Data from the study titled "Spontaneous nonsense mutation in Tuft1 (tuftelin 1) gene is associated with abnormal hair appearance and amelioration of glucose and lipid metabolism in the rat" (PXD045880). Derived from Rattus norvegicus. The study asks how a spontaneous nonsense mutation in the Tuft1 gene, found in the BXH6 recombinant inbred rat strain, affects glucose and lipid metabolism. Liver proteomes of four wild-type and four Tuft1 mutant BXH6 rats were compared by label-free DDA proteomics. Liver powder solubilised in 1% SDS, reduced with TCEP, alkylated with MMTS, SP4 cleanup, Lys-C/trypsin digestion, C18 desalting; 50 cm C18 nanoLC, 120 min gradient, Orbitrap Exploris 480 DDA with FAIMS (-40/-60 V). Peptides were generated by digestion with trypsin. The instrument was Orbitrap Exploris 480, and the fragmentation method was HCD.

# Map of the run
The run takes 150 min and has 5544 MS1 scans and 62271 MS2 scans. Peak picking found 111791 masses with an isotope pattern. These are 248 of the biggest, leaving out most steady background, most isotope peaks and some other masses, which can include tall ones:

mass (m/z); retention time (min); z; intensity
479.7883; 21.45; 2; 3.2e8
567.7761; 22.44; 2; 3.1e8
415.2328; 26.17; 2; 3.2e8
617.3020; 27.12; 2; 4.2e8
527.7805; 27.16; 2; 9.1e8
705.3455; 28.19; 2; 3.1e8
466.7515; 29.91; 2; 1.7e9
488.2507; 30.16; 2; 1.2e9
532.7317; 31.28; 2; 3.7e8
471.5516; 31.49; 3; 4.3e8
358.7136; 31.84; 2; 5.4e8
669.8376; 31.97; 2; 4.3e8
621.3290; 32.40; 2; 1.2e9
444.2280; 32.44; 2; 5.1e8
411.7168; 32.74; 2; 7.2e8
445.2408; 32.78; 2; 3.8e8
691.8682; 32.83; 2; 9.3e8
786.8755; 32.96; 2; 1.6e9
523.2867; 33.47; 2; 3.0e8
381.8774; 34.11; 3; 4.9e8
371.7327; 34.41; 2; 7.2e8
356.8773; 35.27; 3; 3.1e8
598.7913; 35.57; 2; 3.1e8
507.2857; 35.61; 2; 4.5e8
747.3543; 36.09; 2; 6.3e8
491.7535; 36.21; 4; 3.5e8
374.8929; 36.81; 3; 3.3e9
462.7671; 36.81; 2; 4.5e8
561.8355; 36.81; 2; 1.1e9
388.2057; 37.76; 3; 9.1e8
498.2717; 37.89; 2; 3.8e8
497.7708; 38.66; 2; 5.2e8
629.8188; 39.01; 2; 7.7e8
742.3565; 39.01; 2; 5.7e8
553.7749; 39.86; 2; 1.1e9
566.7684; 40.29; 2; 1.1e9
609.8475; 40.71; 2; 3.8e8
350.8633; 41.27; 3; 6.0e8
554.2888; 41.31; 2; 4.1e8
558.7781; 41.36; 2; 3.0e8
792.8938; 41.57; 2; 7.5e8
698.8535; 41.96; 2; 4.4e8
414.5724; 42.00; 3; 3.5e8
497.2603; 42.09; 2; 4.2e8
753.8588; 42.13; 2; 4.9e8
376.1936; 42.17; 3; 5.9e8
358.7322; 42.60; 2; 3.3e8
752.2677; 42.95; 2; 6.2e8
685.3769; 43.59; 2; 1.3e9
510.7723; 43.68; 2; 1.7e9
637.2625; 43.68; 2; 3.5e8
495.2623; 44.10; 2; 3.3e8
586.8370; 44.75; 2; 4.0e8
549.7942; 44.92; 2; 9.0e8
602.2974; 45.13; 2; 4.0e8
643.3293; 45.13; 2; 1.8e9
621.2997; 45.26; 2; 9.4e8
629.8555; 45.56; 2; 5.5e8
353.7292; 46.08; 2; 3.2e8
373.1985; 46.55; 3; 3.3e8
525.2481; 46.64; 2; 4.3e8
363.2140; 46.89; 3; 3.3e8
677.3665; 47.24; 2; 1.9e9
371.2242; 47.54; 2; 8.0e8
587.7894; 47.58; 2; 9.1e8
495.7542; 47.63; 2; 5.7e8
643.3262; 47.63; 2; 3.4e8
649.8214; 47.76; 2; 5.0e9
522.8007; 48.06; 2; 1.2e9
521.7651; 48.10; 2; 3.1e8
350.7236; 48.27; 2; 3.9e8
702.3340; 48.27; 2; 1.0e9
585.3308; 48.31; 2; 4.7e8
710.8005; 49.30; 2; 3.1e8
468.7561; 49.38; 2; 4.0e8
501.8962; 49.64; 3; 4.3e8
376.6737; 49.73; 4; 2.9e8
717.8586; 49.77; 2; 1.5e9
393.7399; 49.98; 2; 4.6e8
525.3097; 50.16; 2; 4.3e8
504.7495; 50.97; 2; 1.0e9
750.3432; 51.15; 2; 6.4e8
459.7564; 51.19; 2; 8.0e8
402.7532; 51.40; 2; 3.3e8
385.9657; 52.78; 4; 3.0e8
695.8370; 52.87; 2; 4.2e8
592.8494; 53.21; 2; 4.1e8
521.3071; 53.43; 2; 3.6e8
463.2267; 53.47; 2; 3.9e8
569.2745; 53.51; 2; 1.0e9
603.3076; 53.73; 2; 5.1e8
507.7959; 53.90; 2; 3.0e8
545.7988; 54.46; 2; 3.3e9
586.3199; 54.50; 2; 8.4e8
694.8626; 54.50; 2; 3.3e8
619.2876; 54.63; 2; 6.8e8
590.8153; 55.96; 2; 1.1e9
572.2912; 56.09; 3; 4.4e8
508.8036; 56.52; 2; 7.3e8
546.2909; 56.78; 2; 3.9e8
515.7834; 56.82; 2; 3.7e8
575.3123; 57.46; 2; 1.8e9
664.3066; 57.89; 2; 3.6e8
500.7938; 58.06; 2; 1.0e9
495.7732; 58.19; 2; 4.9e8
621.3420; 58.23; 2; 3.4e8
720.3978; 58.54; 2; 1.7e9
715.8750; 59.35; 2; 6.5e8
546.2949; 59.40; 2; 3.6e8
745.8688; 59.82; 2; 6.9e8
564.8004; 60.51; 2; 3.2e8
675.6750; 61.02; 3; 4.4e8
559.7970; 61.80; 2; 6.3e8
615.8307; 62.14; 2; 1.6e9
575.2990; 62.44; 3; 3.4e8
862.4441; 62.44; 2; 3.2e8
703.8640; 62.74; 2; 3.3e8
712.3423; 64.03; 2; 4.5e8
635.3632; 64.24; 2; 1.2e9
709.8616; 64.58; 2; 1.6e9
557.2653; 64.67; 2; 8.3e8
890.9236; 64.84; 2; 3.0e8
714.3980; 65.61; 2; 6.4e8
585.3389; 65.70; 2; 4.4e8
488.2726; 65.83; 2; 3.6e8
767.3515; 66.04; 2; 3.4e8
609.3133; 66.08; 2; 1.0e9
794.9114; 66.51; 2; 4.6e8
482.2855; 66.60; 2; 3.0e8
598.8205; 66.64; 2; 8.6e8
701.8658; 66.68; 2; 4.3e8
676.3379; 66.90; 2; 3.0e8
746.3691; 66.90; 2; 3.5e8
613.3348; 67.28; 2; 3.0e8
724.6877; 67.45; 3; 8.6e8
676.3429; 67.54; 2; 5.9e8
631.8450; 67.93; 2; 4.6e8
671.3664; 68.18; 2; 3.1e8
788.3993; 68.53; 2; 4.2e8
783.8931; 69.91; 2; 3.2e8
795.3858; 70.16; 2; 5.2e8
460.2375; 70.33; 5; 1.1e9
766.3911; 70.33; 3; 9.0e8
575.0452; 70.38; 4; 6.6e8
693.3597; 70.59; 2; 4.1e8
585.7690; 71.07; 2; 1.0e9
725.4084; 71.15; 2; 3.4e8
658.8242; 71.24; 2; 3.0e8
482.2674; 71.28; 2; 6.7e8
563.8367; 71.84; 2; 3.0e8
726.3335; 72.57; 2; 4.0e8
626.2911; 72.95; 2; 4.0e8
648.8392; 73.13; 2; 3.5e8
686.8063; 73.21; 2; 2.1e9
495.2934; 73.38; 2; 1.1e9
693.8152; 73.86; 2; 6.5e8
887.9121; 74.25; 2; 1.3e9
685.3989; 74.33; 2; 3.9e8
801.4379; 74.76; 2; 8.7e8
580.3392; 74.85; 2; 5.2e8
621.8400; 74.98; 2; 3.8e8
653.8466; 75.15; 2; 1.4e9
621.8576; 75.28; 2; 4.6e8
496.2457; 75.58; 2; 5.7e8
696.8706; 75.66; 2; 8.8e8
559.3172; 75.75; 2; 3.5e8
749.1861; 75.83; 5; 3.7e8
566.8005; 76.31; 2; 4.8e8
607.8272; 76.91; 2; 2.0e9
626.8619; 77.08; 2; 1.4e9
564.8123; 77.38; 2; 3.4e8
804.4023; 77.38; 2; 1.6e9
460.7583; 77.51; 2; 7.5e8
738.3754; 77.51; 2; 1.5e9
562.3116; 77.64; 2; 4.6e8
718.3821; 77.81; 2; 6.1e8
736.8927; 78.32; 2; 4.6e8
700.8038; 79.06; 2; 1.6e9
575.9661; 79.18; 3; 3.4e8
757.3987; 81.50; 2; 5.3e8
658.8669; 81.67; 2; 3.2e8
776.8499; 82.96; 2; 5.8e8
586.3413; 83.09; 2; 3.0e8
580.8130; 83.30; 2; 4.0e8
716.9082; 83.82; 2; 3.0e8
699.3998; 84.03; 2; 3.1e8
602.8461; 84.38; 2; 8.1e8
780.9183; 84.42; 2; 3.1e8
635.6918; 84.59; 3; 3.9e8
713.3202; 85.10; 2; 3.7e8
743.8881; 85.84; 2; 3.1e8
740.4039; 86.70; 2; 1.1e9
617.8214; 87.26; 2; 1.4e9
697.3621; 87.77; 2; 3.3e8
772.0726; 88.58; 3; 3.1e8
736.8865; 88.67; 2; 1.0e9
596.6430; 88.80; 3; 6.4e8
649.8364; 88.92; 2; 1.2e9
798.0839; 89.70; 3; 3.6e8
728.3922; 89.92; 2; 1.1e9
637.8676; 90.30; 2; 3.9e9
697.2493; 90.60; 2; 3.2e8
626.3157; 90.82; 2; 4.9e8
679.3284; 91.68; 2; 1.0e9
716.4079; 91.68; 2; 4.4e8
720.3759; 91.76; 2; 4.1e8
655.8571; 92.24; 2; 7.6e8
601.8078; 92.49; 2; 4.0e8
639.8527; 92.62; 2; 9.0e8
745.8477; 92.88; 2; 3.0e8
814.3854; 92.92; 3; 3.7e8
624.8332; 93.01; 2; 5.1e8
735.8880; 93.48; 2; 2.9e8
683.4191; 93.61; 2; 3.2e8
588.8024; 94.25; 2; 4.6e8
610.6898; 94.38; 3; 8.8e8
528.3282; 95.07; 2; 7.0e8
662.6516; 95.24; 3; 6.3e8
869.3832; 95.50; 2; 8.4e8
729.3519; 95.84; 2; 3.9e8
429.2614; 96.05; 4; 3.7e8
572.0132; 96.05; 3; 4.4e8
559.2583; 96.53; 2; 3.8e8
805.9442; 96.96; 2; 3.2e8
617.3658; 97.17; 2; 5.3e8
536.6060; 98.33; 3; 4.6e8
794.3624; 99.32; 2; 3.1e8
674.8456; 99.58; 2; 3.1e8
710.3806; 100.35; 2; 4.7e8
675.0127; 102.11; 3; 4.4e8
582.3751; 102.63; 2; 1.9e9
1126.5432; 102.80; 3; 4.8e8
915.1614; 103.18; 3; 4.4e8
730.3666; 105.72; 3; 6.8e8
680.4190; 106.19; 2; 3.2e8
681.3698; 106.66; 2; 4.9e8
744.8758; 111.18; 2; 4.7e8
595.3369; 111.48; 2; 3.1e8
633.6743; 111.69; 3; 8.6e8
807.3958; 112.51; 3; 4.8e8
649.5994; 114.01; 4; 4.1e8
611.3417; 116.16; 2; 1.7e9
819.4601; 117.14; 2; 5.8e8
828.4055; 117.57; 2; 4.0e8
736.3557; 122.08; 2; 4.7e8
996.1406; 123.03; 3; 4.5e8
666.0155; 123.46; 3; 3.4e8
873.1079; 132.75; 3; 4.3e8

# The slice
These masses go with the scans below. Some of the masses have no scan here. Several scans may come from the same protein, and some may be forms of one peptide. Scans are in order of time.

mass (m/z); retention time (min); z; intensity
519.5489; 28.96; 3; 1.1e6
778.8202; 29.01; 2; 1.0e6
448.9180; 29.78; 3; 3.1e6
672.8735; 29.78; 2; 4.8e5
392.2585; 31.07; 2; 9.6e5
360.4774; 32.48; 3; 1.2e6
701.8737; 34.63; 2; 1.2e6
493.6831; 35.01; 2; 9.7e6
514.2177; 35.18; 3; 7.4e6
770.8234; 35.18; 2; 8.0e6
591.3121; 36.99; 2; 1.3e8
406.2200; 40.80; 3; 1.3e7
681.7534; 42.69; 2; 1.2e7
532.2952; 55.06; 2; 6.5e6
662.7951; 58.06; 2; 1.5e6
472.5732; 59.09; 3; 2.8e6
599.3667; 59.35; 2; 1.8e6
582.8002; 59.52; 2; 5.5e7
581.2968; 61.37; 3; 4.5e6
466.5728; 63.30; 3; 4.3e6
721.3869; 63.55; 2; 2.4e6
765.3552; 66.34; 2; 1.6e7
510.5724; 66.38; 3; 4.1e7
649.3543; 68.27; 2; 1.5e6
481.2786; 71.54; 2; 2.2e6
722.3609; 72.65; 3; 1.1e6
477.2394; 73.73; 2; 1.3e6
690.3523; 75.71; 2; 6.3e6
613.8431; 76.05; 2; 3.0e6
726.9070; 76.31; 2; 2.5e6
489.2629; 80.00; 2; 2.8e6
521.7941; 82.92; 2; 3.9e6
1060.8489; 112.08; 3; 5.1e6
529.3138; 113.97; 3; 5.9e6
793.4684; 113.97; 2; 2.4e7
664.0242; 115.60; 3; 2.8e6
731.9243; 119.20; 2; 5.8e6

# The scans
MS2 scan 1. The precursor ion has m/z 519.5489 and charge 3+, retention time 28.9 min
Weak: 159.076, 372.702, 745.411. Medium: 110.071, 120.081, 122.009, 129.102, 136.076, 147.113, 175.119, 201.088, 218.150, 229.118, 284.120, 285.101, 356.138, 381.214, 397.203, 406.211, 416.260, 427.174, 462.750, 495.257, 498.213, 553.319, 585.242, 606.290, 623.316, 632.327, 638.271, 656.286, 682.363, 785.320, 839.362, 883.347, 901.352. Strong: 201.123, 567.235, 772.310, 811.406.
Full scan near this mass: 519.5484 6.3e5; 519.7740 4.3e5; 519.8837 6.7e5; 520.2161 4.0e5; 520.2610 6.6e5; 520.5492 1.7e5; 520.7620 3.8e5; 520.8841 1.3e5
Assignment: HM[Oxidation]AAASAEC[Methylthio]QNYAK, 99%
Ions assigned:
110.071: immonium H
129.102: y1-H2O+
136.076: immonium Y
147.113: y1+
159.076: internal AS
201.088: internal AE
201.123: y2-NH3+
218.150: y2+
284.120: b6-H2O++
285.101: b2+
356.138: b3+
381.214: y3+
427.174: b4+
495.257: y4+
498.213: b5+
567.235: b6-H2O+
585.242: b6+
606.290: y5-NH3+
623.316: y5+
638.271: b7-H2O+
656.286: b7+
772.310: y6+
785.320: b8+
883.347: y7-H2O+
901.352: y7+
Probably mixed in: DIEEHLQR, 2+, precursor 520.26. Ions: y1+ 175.119, b2+ 229.118, y3+ 416.260, y4+ 553.319, y5+ 682.363, y6+ 811.406

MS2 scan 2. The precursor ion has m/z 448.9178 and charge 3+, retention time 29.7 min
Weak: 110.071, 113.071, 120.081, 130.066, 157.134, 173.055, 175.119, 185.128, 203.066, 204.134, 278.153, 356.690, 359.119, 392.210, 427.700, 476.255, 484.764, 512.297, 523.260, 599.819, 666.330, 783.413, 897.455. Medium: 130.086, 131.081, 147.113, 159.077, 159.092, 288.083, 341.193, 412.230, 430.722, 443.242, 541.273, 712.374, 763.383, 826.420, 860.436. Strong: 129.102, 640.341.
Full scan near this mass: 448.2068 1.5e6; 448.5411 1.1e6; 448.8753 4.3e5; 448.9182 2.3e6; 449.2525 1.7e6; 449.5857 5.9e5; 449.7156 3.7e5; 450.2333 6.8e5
Assignment: KEVKPPGMTVMK, 99%
Ions assigned:
129.102: y1-H2O+
130.086: y1-NH3+
147.113: y1+
278.153: y2+
430.722: y8++
443.242: precursor-NH3+++
476.255: b9-NH3++
484.764: b9++
599.819: b11++
666.330: y6+
763.383: y7+
860.436: y8+

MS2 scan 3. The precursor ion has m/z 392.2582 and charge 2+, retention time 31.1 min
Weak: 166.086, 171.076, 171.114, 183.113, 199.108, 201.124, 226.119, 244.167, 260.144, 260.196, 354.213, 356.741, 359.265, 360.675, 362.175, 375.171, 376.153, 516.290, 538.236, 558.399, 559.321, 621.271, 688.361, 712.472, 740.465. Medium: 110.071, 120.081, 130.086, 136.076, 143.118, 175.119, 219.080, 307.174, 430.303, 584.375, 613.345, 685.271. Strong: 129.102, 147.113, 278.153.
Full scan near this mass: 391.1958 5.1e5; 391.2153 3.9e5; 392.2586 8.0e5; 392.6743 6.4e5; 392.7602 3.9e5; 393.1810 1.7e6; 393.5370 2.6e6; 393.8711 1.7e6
Assignment: KQPAVLK, 75%; AKLPNLK, 15%
The evidence is split between these peptides.
Ions assigned (best match):
129.102: y1-H2O+
130.086: y1-NH3+
147.113: y1+
260.196: y2+
354.213: b3+
359.265: y3+
430.303: y4+

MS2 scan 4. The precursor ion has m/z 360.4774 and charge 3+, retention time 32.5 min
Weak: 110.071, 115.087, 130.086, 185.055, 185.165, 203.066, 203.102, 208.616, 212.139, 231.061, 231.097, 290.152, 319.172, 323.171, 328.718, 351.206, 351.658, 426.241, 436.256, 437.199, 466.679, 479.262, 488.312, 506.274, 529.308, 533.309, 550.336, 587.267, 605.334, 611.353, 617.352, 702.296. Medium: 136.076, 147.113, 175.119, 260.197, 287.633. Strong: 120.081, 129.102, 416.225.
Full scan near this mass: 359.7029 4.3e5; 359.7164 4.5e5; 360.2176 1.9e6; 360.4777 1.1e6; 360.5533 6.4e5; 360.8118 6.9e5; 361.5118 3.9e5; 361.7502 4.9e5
Assignment: FDDDC[Methylthio]YKK, 99%
Ions assigned:
120.081: immonium F
129.102: y1-H2O+
130.086: y1-NH3+
136.076: immonium Y
147.113: y1+
466.679: y7++
587.267: y4+
702.296: y5+

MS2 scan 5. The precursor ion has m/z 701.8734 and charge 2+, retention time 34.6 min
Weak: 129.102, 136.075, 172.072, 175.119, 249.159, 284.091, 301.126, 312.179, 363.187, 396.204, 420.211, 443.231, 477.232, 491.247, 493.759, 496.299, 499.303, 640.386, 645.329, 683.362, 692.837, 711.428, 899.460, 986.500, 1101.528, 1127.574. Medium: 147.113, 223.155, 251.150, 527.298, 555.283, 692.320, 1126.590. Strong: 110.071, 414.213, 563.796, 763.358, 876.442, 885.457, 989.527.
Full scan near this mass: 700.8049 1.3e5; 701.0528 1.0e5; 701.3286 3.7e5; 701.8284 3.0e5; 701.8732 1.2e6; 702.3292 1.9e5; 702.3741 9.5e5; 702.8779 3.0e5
Assignment: LYHLIASQNSEK, 99%
Ions assigned:
110.071: immonium H
129.102: y1-H2O+
136.075: immonium Y
147.113: y1+
223.155: internal HL-CO
249.159: a2+
251.150: internal HL
363.187: y3+
396.204: b3-H2O+
414.213: b3+
477.232: y4+
499.303: a4+
527.298: b4+
563.796: y10++
640.386: b5+
645.329: y11++
692.320: y6+
763.358: y7+
876.442: y8+
989.527: y9+
1126.590: y10+

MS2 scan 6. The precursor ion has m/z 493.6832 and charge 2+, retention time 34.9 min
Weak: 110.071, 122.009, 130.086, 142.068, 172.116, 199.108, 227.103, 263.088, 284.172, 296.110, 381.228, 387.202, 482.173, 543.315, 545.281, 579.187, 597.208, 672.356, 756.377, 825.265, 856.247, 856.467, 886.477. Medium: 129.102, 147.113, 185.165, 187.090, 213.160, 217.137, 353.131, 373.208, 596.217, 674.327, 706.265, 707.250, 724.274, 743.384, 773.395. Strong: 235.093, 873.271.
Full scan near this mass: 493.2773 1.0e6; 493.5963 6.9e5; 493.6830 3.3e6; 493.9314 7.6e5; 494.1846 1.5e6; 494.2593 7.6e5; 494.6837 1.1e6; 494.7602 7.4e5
Assignment: LC[Methylthio]QNEGC[Methylthio]K, 99%
Ions assigned:
129.102: y1-H2O+
130.086: y1-NH3+
147.113: y1+
235.093: a2+
263.088: b2+
296.110: y2+
353.131: y3+
482.173: y4+
579.187: y5-NH3+
596.217: y5+
706.265: y6-H2O+
707.250: y6-NH3+
724.274: y6+
856.247: y7-NH3+
873.271: y7+
Probably mixed in: VLVEFNHK, 2+, precursor 493.28. Ions: b2+ 213.160, y2+ 284.172, y4+ 545.281, y5+ 674.327, y6+ 773.395, y7+ 886.477

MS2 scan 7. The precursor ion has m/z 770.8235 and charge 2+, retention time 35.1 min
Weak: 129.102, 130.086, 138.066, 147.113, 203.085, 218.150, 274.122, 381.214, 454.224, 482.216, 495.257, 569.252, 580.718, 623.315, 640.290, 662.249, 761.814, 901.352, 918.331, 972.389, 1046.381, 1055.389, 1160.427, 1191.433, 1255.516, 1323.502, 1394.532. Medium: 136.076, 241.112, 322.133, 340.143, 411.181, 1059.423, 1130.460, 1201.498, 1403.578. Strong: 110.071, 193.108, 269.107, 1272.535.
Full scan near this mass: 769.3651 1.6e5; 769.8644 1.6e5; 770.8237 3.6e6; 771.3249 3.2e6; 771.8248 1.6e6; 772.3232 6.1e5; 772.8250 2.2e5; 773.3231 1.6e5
Relative to scan 1, the neutral mass is about 15.99 Da lighter. The peaks in common include scan 1's y1+, y2+, y3+, y4+, y5+ and y7+. Shifted by that mass: scan 1's b2+ to 269.107, b3+ to 340.143, b4+ to 411.181, b5+ to 482.216, b6+ to 569.252.
Assignment: HMAAASAEC[Methylthio]QNYAK, 99%
Ions assigned:
110.071: immonium H
129.102: y1-H2O+
130.086: y1-NH3+
136.076: immonium Y
147.113: y1+
203.085: internal MA
218.150: y2+
241.112: a2+
269.107: b2+
274.122: internal MAA
322.133: b3-H2O+
340.143: b3+
381.214: y3+
411.181: b4+
454.224: a5+
482.216: b5+
495.257: y4+
569.252: b6+
580.718: b11++
623.315: y5+
640.290: b7+
662.249: b12++
761.814: precursor-H2O++
901.352: y7+
918.331: b9+
972.389: y8+
1046.381: b10+
1059.423: y9+
1130.460: y10+
1160.427: b11+
1201.498: y11+
1255.516: y12-NH3+
1272.535: y12+
1323.502: b12+
1394.532: b13+
1403.578: y13+

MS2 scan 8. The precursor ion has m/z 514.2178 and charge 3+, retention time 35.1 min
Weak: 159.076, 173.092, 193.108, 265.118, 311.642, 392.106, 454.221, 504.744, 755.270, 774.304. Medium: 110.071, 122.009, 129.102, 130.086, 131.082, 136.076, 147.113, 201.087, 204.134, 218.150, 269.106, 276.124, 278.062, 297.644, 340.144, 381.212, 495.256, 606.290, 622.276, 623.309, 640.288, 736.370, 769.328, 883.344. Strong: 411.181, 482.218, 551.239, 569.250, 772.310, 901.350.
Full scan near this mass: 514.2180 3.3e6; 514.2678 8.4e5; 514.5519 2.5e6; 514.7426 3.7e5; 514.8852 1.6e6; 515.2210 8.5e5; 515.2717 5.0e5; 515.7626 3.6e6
Same neutral mass as scan 7, in a different charge state and at about the same time. Shared peaks include scan 7's b6+, b7+, y1+, y2+, y3+, y4+, y5+ and y7+.
Assignment: HMAAASAEC[Methylthio]QNYAK, 99%
Ions assigned:
110.071: immonium H
129.102: y1-H2O+
130.086: y1-NH3+
131.082: internal AS-CO
136.076: immonium Y
147.113: y1+
159.076: internal AS
173.092: internal AE-CO
201.087: internal AE
218.150: y2+
269.106: b2+
276.124: b6-H2O++
278.062: internal C[Methylthio]Q
311.642: b7-H2O++
340.144: b3+
381.212: y3+
392.106: internal C[Methylthio]QN
411.181: b4+
454.221: a5+
482.218: b5+
495.256: y4+
551.239: b6-H2O+
569.250: b6+
606.290: y5-NH3+
622.276: b7-H2O+
623.309: y5+
640.288: b7+
769.328: b8+
772.310: y6+
883.344: y7-H2O+
901.350: y7+

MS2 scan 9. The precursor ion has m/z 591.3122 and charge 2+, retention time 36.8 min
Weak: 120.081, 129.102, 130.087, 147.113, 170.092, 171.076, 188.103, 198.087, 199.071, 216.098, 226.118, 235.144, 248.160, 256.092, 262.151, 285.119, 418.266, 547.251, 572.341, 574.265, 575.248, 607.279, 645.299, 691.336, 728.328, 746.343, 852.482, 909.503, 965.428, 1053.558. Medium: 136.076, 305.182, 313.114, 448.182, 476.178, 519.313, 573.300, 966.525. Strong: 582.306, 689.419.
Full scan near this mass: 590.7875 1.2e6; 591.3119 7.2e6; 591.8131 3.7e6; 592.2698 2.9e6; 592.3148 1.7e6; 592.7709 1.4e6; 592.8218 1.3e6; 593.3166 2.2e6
Assignment: QSGGYVATIGTK, 99%
Ions assigned:
129.102: y1-H2O+
130.087: y1-NH3+
136.076: immonium Y
147.113: y1+
188.103: a2+
198.087: b2-H2O+
199.071: b2-NH3+
216.098: b2+
248.160: y2+
256.092: b3-NH3+
305.182: y3+
313.114: b4-NH3+
418.266: y4+
476.178: b5-NH3+
519.313: y5+
572.341: y6-H2O+
574.265: b6-H2O+
575.248: b6-NH3+
582.306: precursor-H2O++
645.299: b7-H2O+
689.419: y7+
746.343: b8-H2O+
852.482: y8+
909.503: y9+
966.525: y10+
1053.558: y11+

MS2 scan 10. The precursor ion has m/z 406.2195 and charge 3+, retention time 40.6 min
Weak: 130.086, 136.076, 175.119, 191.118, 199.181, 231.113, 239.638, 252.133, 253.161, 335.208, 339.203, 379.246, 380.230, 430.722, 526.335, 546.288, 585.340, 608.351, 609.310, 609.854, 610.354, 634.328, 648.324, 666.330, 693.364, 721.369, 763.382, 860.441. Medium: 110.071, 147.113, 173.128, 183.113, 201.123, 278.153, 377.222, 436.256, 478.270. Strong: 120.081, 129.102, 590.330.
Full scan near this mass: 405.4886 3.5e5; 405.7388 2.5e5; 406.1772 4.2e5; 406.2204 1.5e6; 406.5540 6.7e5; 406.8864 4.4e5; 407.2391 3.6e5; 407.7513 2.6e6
Compared with scan 2, this peptide measures about 128.09 Da lighter. Recurring here: that scan's y1+, y2+, y6+, y7+, y8+ and y8++.
Assignment: EVKPPGMTVMK, 99%
Ions assigned:
129.102: y1-H2O+
130.086: y1-NH3+
147.113: y1+
201.123: a2+
239.638: y4++
252.133: internal PPG
278.153: y2+
339.203: b3-H2O+
377.222: y3+
380.230: internal KPPG
430.722: y8++
436.256: b4-H2O+
478.270: y4+
590.330: b6-H2O+
609.310: y5+
648.324: y6-H2O+
666.330: y6+
721.369: b7-H2O+
763.382: y7+
860.441: y8+

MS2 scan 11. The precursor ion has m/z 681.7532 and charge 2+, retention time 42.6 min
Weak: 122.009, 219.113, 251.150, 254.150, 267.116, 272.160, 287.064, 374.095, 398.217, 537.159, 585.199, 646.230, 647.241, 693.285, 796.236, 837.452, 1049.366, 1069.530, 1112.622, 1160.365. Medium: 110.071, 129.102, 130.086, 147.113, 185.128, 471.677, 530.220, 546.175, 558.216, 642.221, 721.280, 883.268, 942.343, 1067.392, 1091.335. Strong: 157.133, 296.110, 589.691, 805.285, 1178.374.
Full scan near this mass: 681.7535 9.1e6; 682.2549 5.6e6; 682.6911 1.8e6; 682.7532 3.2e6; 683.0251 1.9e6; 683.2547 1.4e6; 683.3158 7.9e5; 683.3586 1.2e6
Assignment: AISC[Methylthio]HYGSSDC[Methylthio]K, 99%
Ions assigned:
110.071: immonium H
129.102: y1-H2O+
130.086: y1-NH3+
147.113: y1+
157.133: a2+
185.128: b2+
254.150: b3-H2O+
272.160: b3+
287.064: internal C[Methylthio]H
296.110: y2+
374.095: internal SC[Methylthio]H
471.677: y8++
530.220: a5+
537.159: internal SC[Methylthio]HY
546.175: y9++
558.216: b5+
585.199: y5+
589.691: y10++
642.221: y6+
646.230: y11++
693.285: a6+
721.280: b6+
805.285: y7+
942.343: y8+
1067.392: b10+
1091.335: y9+
1160.365: y10-H2O+
1178.374: y10+

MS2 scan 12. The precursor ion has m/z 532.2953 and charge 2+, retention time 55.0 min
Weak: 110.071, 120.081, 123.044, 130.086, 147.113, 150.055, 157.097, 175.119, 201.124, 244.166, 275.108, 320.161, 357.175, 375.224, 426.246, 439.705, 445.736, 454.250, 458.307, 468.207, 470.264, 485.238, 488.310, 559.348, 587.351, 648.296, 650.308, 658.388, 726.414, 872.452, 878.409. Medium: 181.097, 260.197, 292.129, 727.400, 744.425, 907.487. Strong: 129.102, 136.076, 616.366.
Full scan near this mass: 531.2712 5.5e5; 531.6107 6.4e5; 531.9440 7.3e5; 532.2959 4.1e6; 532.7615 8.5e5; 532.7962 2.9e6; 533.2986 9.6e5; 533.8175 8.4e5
Assignment: GVYQGALDLK, 99%
Ions assigned:
129.102: a2+
130.086: y1-NH3+
136.076: immonium Y
147.113: y1+
157.097: b2+
260.197: y2+
292.129: internal YQ
320.161: b3+
357.175: internal GALD
375.224: y3+
445.736: y8-NH3++
454.250: y8++
488.310: y4+
559.348: y5+
616.366: y6+
726.414: y7-H2O+
727.400: y7-NH3+
744.425: y7+
907.487: y8+

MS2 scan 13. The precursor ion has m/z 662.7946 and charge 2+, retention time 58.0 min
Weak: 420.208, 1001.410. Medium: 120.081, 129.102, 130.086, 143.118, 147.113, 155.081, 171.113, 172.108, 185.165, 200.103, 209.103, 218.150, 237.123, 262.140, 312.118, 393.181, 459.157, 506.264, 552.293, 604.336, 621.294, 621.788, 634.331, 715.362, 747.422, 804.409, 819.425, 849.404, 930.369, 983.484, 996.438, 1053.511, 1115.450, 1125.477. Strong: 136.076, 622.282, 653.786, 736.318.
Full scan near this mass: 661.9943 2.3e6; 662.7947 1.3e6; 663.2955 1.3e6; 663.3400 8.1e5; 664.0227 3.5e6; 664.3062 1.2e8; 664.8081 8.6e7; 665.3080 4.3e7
Assignment: QAEM[Oxidation]LDDLMDK, 99%
Ions assigned:
129.102: y1-H2O+
130.086: y1-NH3+
147.113: y1+
172.108: a2+
200.103: b2+
262.140: y2+
312.118: b3-NH3+
393.181: y3+
459.157: b4-NH3+
506.264: y4+
621.294: y5+
653.786: precursor-H2O++
736.318: y6+
849.404: y7+
996.438: y8+
1125.477: y9+

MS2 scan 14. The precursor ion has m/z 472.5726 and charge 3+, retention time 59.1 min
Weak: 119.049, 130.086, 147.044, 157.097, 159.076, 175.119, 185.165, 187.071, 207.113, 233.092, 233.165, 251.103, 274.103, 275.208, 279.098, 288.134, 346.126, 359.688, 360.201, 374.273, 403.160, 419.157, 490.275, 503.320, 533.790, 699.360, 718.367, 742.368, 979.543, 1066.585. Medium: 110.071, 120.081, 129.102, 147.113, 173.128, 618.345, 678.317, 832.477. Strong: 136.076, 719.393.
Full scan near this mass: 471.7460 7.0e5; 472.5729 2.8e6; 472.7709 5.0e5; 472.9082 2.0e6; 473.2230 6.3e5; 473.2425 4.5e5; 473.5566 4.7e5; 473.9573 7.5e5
Assignment: YDASFITDEVKK, 99%
Ions assigned:
120.081: immonium F
129.102: y1-H2O+
130.086: y1-NH3+
136.076: immonium Y
147.113: y1+
159.076: internal AS
187.071: internal DA
251.103: a2+
274.103: internal DAS
275.208: y2+
279.098: b2+
346.126: internal TDE
360.201: y6++
374.273: y3+
419.157: b4-H2O+
490.275: y8++
503.320: y4+
533.790: y9++
618.345: y5+
719.393: y6+
832.477: y7+
979.543: y8+
1066.585: y9+

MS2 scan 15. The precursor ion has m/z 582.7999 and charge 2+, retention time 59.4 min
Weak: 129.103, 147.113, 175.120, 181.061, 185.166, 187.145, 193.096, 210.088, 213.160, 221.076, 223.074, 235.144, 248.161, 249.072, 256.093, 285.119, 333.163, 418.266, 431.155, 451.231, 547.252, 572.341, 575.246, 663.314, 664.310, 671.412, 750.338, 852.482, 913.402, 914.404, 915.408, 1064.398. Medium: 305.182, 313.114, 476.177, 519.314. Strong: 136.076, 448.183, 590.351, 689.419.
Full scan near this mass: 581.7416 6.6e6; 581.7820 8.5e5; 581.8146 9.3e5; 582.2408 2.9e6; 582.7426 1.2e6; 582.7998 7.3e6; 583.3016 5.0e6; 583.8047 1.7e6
Compared with scan 9, the neutral mass is about 17.02 Da lighter. Shared peaks include scan 9's y1+, y2+, y3+, y4+, y5+, y7+ and y8+.
Assignment: [Gln->pyro-Glu]-QSGGYVATIGTK, 99%
Ions assigned:
129.103: y1-H2O+
136.076: immonium Y
147.113: y1+
181.061: b2-H2O+
248.161: y2+
256.093: b3+
285.119: a4+
305.182: y3+
313.114: b4+
418.266: y4+
448.183: a5+
476.177: b5+
519.314: y5+
547.252: a6+
572.341: y6-H2O+
575.246: b6+
590.351: y6+
671.412: y7-H2O+
689.419: y7+
852.482: y8+

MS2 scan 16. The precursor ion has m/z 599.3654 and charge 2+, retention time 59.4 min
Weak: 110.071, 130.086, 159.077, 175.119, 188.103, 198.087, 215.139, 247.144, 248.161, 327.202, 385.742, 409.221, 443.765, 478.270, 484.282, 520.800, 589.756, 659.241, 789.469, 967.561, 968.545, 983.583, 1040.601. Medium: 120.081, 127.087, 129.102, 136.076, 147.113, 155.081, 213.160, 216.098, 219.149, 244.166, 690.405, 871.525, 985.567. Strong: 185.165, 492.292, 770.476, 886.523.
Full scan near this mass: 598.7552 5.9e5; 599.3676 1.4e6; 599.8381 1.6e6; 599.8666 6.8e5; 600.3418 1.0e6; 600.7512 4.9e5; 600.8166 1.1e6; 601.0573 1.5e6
Assignment: LVNTPSVQLVK, 90%
Ions assigned:
129.102: y1-H2O+
130.086: y1-NH3+
147.113: y1+
185.165: a2+
213.160: b2+
327.202: b3+
385.742: y7++
484.282: y9-H2O++
770.476: y7+
871.525: y8+
967.561: y9-H2O+
968.545: y9-NH3+
985.567: y9+

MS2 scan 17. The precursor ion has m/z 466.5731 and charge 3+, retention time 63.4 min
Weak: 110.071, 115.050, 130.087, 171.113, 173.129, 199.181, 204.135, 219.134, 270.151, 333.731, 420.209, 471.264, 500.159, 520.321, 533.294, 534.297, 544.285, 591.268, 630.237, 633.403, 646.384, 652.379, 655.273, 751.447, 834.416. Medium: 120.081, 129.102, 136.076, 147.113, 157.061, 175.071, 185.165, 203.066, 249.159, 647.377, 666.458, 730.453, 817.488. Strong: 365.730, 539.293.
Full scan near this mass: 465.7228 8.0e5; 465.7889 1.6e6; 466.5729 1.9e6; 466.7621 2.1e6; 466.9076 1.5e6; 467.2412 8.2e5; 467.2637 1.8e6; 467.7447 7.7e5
Assignment: NNGC[Methylthio]LVVLPGTHK, 90%
Ions assigned:
110.071: immonium H
129.102: y1-H2O+
130.087: y1-NH3+
147.113: y1+
270.151: y5++
539.293: y5+
630.237: b6-NH3+
652.379: y6+
751.447: y7+

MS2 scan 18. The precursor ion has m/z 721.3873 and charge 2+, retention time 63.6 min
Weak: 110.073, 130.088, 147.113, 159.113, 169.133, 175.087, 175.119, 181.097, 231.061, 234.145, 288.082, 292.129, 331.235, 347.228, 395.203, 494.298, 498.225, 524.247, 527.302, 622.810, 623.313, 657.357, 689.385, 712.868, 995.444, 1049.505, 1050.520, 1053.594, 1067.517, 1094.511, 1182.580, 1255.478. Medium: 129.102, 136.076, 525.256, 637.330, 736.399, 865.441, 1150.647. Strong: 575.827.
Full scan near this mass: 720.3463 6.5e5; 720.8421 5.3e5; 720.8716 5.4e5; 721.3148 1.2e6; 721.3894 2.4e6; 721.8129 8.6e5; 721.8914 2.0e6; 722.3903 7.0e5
Assignment: KEDTTM[Oxidation]YLLALK, 90%
Ions assigned:
129.102: y1-H2O+
130.088: y1-NH3+
136.076: immonium Y
147.113: y1+
331.235: y3+
689.385: precursor-CH4SO++
712.868: precursor-NH3++
1094.511: b9-NH3+
1182.580: b10+

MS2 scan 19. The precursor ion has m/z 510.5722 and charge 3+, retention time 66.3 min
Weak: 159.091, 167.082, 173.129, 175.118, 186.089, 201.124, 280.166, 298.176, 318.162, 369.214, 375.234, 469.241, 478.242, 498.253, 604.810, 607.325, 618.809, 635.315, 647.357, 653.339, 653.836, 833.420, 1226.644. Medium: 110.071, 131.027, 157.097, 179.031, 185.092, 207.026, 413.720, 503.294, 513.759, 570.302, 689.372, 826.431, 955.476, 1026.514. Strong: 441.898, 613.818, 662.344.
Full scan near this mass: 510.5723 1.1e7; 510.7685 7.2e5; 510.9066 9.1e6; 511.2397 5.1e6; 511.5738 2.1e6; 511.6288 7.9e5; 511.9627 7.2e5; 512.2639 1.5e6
Assignment: GC[Methylthio]PSLAEHWQSIR, 99%
Ions assigned:
110.071: immonium H
157.097: internal PS-CO
159.091: immonium W
167.082: internal PS-H2O
173.129: internal SL-CO
175.118: y1+
179.031: a2+
185.092: internal PS
201.124: internal SL
207.026: b2+
280.166: internal PSL-H2O
298.176: internal PSL
369.214: internal PSLA
375.234: y3+
413.720: y6++
441.898: y11+++
469.241: y7-H2O++
478.242: y7++
498.253: internal PSLAE
503.294: y4+
513.759: y8++
570.302: y9++
604.810: y10-H2O++
613.818: y10++
635.315: internal PSLAEH
653.339: y11-H2O++
653.836: y11-NH3++
662.344: y11++
689.372: y5+
826.431: y6+
955.476: y7+
1026.514: y8+

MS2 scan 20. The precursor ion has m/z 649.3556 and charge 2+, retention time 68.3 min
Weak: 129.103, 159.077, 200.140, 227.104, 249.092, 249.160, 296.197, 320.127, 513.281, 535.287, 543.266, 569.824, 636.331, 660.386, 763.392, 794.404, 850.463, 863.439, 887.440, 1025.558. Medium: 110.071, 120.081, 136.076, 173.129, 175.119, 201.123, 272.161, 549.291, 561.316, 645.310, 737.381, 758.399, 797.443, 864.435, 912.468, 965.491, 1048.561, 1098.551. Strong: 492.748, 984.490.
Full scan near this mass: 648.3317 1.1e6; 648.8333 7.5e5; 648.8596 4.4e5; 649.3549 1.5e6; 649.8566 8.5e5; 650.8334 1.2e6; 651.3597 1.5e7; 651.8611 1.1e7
Assignment: LSLPEIHEGFR, 90%
Ions assigned:
110.071: immonium H
120.081: immonium F
173.129: a2+
175.119: y1+
201.123: b2+
227.104: internal PE
296.197: b3-H2O+
492.748: y8++
549.291: y9++
645.310: y5+
758.399: y6+
887.440: y7+
984.490: y8+

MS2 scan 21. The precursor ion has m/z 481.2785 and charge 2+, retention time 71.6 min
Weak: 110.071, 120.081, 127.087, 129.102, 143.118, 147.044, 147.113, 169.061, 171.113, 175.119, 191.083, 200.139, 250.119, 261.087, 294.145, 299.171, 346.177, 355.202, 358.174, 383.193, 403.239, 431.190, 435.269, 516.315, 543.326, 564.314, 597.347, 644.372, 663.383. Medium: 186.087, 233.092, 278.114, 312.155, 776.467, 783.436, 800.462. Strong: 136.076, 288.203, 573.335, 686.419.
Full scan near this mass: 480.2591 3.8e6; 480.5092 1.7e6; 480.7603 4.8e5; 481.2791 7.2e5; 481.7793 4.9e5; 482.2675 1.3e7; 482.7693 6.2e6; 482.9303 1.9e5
Assignment: GQLVEFLR, 99%
Ions assigned:
120.081: immonium F
169.061: b2-NH3+
175.119: y1+
186.087: b2+
288.203: y2+
299.171: b3+
435.269: y3+
564.314: y4+
663.383: y5+
776.467: y6+
Probably mixed in: YNLGLDLR, 2+, precursor 482.27. Ions: b2+ 278.114, y4+ 516.315, y5+ 573.335, y6+ 686.419, y7+ 800.462

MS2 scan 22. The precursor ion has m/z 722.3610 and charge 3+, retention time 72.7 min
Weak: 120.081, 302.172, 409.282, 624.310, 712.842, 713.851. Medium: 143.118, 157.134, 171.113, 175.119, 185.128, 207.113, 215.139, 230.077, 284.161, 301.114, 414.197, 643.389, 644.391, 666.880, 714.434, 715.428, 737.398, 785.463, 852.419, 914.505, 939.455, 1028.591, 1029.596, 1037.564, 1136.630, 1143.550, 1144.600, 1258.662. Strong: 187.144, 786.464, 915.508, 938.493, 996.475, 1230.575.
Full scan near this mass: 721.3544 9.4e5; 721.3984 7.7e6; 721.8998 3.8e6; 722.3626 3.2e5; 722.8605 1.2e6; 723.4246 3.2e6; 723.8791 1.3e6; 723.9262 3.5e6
Assignment: VALADNYTTASVADGLQHYR, 60%
Ions assigned:
143.118: a2+
171.113: b2+
175.119: y1+
Probably mixed in: TLSFGSDLNYATR, 2+, precursor 722.86. Ions: b2+ 215.139, b3+ 302.172, y5+ 624.310, y6+ 737.398, y7+ 852.419, y8+ 939.455, y9+ 996.475, y10+ 1143.550, y11+ 1230.575

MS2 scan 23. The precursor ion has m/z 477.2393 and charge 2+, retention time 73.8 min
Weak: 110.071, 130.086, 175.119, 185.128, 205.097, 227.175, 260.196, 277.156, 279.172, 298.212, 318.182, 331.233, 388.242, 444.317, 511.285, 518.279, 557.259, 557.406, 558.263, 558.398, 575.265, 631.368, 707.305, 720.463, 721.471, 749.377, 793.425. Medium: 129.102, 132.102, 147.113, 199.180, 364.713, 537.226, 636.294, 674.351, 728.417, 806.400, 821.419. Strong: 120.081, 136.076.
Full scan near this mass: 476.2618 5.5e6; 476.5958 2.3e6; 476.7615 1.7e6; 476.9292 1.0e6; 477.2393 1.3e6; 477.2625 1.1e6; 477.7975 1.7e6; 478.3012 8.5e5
Assignment: FGLVC[Methylthio]VNR, 99%
Ions assigned:
120.081: immonium F
175.119: y1+
205.097: b2+
318.182: b3+
537.226: y4+
636.294: y5+
749.377: y6+
806.400: y7+
Probably mixed in: KEDTTMYLLALK, 3+, precursor 475.93. Ions: y1+ 147.113, y2+ 260.196, y3+ 331.233, y4+ 444.317, b5+ 575.265, y6+ 720.463

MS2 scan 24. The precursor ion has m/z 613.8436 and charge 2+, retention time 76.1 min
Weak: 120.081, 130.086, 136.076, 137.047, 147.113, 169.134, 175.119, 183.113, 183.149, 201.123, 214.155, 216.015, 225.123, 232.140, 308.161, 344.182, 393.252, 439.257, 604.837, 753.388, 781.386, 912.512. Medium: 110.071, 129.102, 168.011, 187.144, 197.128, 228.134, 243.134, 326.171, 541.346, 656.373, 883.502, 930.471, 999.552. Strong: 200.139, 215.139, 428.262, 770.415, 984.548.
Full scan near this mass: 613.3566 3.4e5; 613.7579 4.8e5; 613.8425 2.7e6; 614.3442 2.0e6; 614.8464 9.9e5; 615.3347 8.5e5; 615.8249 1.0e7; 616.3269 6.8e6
Assignment: NLSGGYLVLYK, 90%
Ions assigned:
129.102: y1-H2O+
130.086: y1-NH3+
136.076: immonium Y
147.113: y1+
200.139: a2+
228.134: b2+
604.837: precursor-H2O++
912.512: y8+
999.552: y9+

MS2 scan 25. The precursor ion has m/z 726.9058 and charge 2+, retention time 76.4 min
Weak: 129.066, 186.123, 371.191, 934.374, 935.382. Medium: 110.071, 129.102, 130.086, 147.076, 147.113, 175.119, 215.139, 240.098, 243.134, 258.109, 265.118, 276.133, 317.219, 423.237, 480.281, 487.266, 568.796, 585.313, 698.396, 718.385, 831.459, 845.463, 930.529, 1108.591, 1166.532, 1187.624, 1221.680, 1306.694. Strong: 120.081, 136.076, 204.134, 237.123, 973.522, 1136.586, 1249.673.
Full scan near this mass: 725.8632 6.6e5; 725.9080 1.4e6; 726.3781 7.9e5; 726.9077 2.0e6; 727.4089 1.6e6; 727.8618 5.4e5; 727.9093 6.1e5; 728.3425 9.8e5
Assignment: RSNLNIFQYIGK, 99%
Ions assigned:
120.081: immonium F
129.102: y1-H2O+
130.086: y1-NH3+
136.076: immonium Y
147.113: y1+
186.123: y2-H2O+
204.134: y2+
276.133: internal FQ
317.219: y3+
423.237: b7++
480.281: y4+
487.266: b8++
568.796: b9++
585.313: b5+
698.396: b6+
718.385: precursor-NH3++
845.463: b7+
973.522: b8+
1108.591: a9+
1136.586: b9+
1221.680: a10+
1249.673: b10+
1306.694: b11+

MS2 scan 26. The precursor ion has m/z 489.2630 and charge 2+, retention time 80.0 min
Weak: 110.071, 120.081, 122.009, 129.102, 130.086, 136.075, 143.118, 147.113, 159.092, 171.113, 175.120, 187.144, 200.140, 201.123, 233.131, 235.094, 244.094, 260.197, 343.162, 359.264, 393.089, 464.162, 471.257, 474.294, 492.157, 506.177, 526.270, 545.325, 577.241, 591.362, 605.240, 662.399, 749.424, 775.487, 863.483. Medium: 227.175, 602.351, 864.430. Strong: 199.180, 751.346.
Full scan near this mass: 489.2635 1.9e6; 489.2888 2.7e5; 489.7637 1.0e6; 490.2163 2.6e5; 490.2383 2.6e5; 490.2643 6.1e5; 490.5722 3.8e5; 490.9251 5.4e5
Assignment: LLC[Methylthio]GADVLK, 99%
Ions assigned:
129.102: y1-H2O+
130.086: y1-NH3+
147.113: y1+
199.180: a2+
227.175: b2+
244.094: internal GAD
260.197: y2+
343.162: internal GADV
359.264: y3+
393.089: internal C[Methylthio]GAD
474.294: y4+
545.325: y5+
602.351: y6+
751.346: y7+
864.430: y8+

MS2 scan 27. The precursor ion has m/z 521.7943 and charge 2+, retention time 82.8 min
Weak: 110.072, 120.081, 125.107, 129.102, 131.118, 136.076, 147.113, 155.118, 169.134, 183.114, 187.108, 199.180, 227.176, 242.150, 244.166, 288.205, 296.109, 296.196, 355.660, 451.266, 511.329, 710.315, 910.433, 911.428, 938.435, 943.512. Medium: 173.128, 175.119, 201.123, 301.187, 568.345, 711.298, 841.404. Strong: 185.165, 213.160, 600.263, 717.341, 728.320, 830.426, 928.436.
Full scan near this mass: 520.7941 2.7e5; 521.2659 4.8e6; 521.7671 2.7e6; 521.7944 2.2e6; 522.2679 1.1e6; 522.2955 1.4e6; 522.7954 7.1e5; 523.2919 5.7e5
Assignment: VLLC[Methylthio]GPIGPK, 99%
Ions assigned:
129.102: y1-H2O+
147.113: y1+
185.165: a2+
199.180: internal LL-CO
213.160: b2+
227.176: internal LL
244.166: y2+
301.187: y3+
511.329: y5+
568.345: y6+
717.341: y7+
830.426: y8+
943.512: y9+

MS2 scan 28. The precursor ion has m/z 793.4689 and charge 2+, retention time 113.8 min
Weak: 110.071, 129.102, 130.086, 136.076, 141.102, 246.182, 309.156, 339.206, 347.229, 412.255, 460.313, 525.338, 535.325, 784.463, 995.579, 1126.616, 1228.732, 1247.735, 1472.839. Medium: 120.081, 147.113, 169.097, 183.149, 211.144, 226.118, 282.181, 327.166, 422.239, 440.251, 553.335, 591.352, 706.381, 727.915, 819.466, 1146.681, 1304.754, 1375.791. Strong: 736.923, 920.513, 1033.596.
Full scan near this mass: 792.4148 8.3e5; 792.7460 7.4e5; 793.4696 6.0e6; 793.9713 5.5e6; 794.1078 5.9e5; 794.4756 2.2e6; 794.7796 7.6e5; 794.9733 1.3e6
Assignment: IPAGTILTLDMLTVK, 99%
Ions assigned:
129.102: y1-H2O+
130.086: y1-NH3+
141.102: internal PA-CO
147.113: y1+
169.097: internal PA
183.149: a2+
211.144: b2+
226.118: internal PAG
246.182: y2+
282.181: b3+
327.166: internal PAGT
339.206: b4+
347.229: y3+
412.255: a5+
422.239: b5-H2O+
440.251: b5+
460.313: y4+
525.338: a6+
535.325: b6-H2O+
553.335: b6+
591.352: y5+
706.381: y6+
727.915: y14-H2O++
736.923: y14++
784.463: precursor-H2O++
819.466: y7+
920.513: y8+
995.579: b10+
1033.596: y9+
1126.616: b11+
1146.681: y10+
1247.735: y11+
1304.754: y12+
1375.791: y13+
1472.839: y14+

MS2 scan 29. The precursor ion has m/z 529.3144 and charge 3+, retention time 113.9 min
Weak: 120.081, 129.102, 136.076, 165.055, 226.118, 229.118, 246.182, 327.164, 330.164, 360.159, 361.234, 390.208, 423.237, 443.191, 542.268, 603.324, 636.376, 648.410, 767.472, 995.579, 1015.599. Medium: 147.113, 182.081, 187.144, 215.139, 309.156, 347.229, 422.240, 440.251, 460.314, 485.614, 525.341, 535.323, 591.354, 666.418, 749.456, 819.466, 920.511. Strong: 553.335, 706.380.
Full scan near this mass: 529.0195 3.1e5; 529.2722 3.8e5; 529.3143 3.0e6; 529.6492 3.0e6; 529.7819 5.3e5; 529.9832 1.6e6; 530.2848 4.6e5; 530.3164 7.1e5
Same neutral mass as scan 28, at another charge and at about the same time. The peaks in common include that scan's y1+, y2+, y3+, y4+, y5+, y6+, y7+ and y8+.
Assignment: IPAGTILTLDMLTVK, 99%
Ions assigned:
129.102: y1-H2O+
147.113: y1+
187.144: internal TI-CO
215.139: internal TI
226.118: internal PAG
229.118: internal LD
246.182: y2+
327.164: internal PAGT
330.164: internal TLD
347.229: y3+
360.159: internal LDM
422.240: b5-H2O+
440.251: b5+
460.314: y4+
525.341: a6+
535.323: b6-H2O+
553.335: b6+
591.354: y5+
648.410: b7-H2O+
666.418: b7+
706.380: y6+
749.456: b8-H2O+
767.472: b8+
819.466: y7+
920.511: y8+
995.579: b10+

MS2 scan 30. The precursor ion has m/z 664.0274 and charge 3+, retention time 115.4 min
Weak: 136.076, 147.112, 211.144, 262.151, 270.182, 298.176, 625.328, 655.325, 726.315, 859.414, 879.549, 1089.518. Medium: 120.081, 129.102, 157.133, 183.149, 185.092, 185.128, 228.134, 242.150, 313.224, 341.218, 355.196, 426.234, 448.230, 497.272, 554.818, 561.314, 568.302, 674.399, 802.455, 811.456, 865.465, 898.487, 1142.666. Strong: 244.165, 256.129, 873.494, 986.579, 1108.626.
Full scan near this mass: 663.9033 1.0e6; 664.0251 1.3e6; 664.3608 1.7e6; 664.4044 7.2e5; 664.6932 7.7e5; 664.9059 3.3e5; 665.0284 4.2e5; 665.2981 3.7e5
Assignment: [Acetyl]-AAAVAAAGAGEPLSPEELVPK, 99%
Ions assigned:
129.102: y1-H2O+
147.112: y1+
183.149: internal PL-CO
185.092: b2+
211.144: internal PL
228.134: a3+
244.165: y2+
256.129: b3+
298.176: internal PLS
355.196: b4+
426.234: b5+
497.272: b6+
554.818: y10++
568.302: b7+
625.328: b8+
811.456: y7+
898.487: y8+
1108.626: y10+
Probably mixed in: ALGVLAQLIWSR, 2+, precursor 663.90. Ions: b2+ 185.128, b3+ 242.150, y2+ 262.151, b4+ 341.218, y3+ 448.230, y4+ 561.314, y5+ 674.399, y6+ 802.455, y7+ 873.494, y8+ 986.579, y10+ 1142.666

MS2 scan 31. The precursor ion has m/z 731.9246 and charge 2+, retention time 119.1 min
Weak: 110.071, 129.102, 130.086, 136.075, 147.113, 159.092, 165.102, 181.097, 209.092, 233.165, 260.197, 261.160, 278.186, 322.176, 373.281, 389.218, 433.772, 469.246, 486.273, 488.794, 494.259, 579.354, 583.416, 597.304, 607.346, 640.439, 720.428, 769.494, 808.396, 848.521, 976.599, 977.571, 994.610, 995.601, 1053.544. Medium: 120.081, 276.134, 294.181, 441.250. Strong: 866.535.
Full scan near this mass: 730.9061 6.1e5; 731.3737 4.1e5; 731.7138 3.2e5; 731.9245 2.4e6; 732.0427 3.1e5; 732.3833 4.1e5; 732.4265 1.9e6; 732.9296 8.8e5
Assignment: [Gln->pyro-Glu]-QPIFQPEGPIILK, 99%
Ions assigned:
120.081: immonium F
129.102: y1-H2O+
130.086: y1-NH3+
147.113: y1+
181.097: a2+
209.092: b2+
233.165: internal IF-CO
260.197: y2+
261.160: internal IF
276.134: internal FQ
294.181: a3+
322.176: b3+
373.281: y3+
389.218: internal IFQ
433.772: y8++
441.250: a4+
469.246: b4+
486.273: internal PIFQ
488.794: y9-H2O++
494.259: internal PEGPI
583.416: y5+
597.304: b5+
607.346: internal PEGPII
640.439: y6+
848.521: y8-H2O+
866.535: y8+
977.571: y9-NH3+

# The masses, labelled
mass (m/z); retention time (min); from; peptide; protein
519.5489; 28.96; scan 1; HM[Oxidation]AAASAEC[Methylthio]QNYAK; Rrbp1
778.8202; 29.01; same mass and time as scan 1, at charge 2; HM[Oxidation]AAASAEC[Methylthio]QNYAK; Rrbp1
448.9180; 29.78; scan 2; KEVKPPGMTVMK; Phyh
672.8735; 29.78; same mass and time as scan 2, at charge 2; KEVKPPGMTVMK; Phyh
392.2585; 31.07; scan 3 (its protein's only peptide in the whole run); KQPAVLK (uncertain); ATPase inhibitor, mitochondrial (A0A8I5Y0D9), if the peptide is right (rests on one peptide)
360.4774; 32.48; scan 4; FDDDC[Methylthio]YKK; Cyp3a18
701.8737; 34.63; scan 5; LYHLIASQNSEK; Serpina4
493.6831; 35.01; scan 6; LC[Methylthio]QNEGC[Methylthio]K; Mttp
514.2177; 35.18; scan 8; HMAAASAEC[Methylthio]QNYAK; Rrbp1
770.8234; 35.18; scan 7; HMAAASAEC[Methylthio]QNYAK; Rrbp1
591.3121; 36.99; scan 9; QSGGYVATIGTK; Rgn
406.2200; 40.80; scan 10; EVKPPGMTVMK; Phyh
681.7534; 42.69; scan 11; AISC[Methylthio]HYGSSDC[Methylthio]K; Phyh
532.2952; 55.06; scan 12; GVYQGALDLK; Trim25
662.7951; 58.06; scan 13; QAEM[Oxidation]LDDLMDK; Ak2
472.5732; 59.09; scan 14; YDASFITDEVKK; Mttp
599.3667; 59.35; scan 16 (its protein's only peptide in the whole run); LVNTPSVQLVK; Pdk4 (rests on one peptide)
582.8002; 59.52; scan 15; [Gln->pyro-Glu]-QSGGYVATIGTK; Rgn
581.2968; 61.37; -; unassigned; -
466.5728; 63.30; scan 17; NNGC[Methylthio]LVVLPGTHK; Phyh
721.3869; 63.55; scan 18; KEDTTM[Oxidation]YLLALK; Mttp
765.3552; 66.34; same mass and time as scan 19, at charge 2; GC[Methylthio]PSLAEHWQSIR; Mttp
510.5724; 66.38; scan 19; GC[Methylthio]PSLAEHWQSIR; Mttp
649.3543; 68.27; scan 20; LSLPEIHEGFR; Serpina4
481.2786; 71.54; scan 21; GQLVEFLR; Gak
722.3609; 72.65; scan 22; VALADNYTTASVADGLQHYR (uncertain); Trim25, if the peptide is right
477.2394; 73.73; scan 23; FGLVC[Methylthio]VNR; Nmnat3
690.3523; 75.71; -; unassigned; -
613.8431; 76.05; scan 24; NLSGGYLVLYK; Birc6
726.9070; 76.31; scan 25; RSNLNIFQYIGK; Mttp
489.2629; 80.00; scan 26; LLC[Methylthio]GADVLK; Nmnat3
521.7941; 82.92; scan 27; VLLC[Methylthio]GPIGPK; Adpgk
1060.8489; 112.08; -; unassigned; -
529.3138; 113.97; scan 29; IPAGTILTLDMLTVK; Nans
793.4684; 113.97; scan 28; IPAGTILTLDMLTVK; Nans
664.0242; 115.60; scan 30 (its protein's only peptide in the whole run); [Acetyl]-AAAVAAAGAGEPLSPEELVPK; Tomm22 (rests on one peptide)
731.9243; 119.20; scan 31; [Gln->pyro-Glu]-QPIFQPEGPIILK; Cyp3a18

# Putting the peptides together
- Scans 2, 10, 11 and 17: 4 peptides of Phytanoyl-CoA dioxygenase, peroxisomal (Phyh, P57093). These scans cover residues 91-102, 202-214 and 277-288 of its 338 residues.
- Scans 4 and 31: 2 peptides of Cytochrome P450 3A18 (Cyp3a18, Q64581). These scans cover residues 60-67 and 480-492 of its 497 residues.
- Scans 5 and 20: 2 peptides of Serpin family A member 4 (Serpina4, A0ABK0LIE8). These scans cover residues 89-100 and 139-149 of its 453 residues.
- Scans 6, 14, 18, 19 and 25: 5 peptides of Microsomal triglyceride transfer protein large subunit (Mttp, D4A1W8). These scans cover residues 300-312, 439-446, 467-478, 511-522 and 645-656 of its 896 residues.
- Scans 23 and 26: 2 peptides of Nicotinamide-nucleotide adenylyltransferase (Nmnat3, F7F588). These scans cover residues 131-139 and 159-166 of its 245 residues.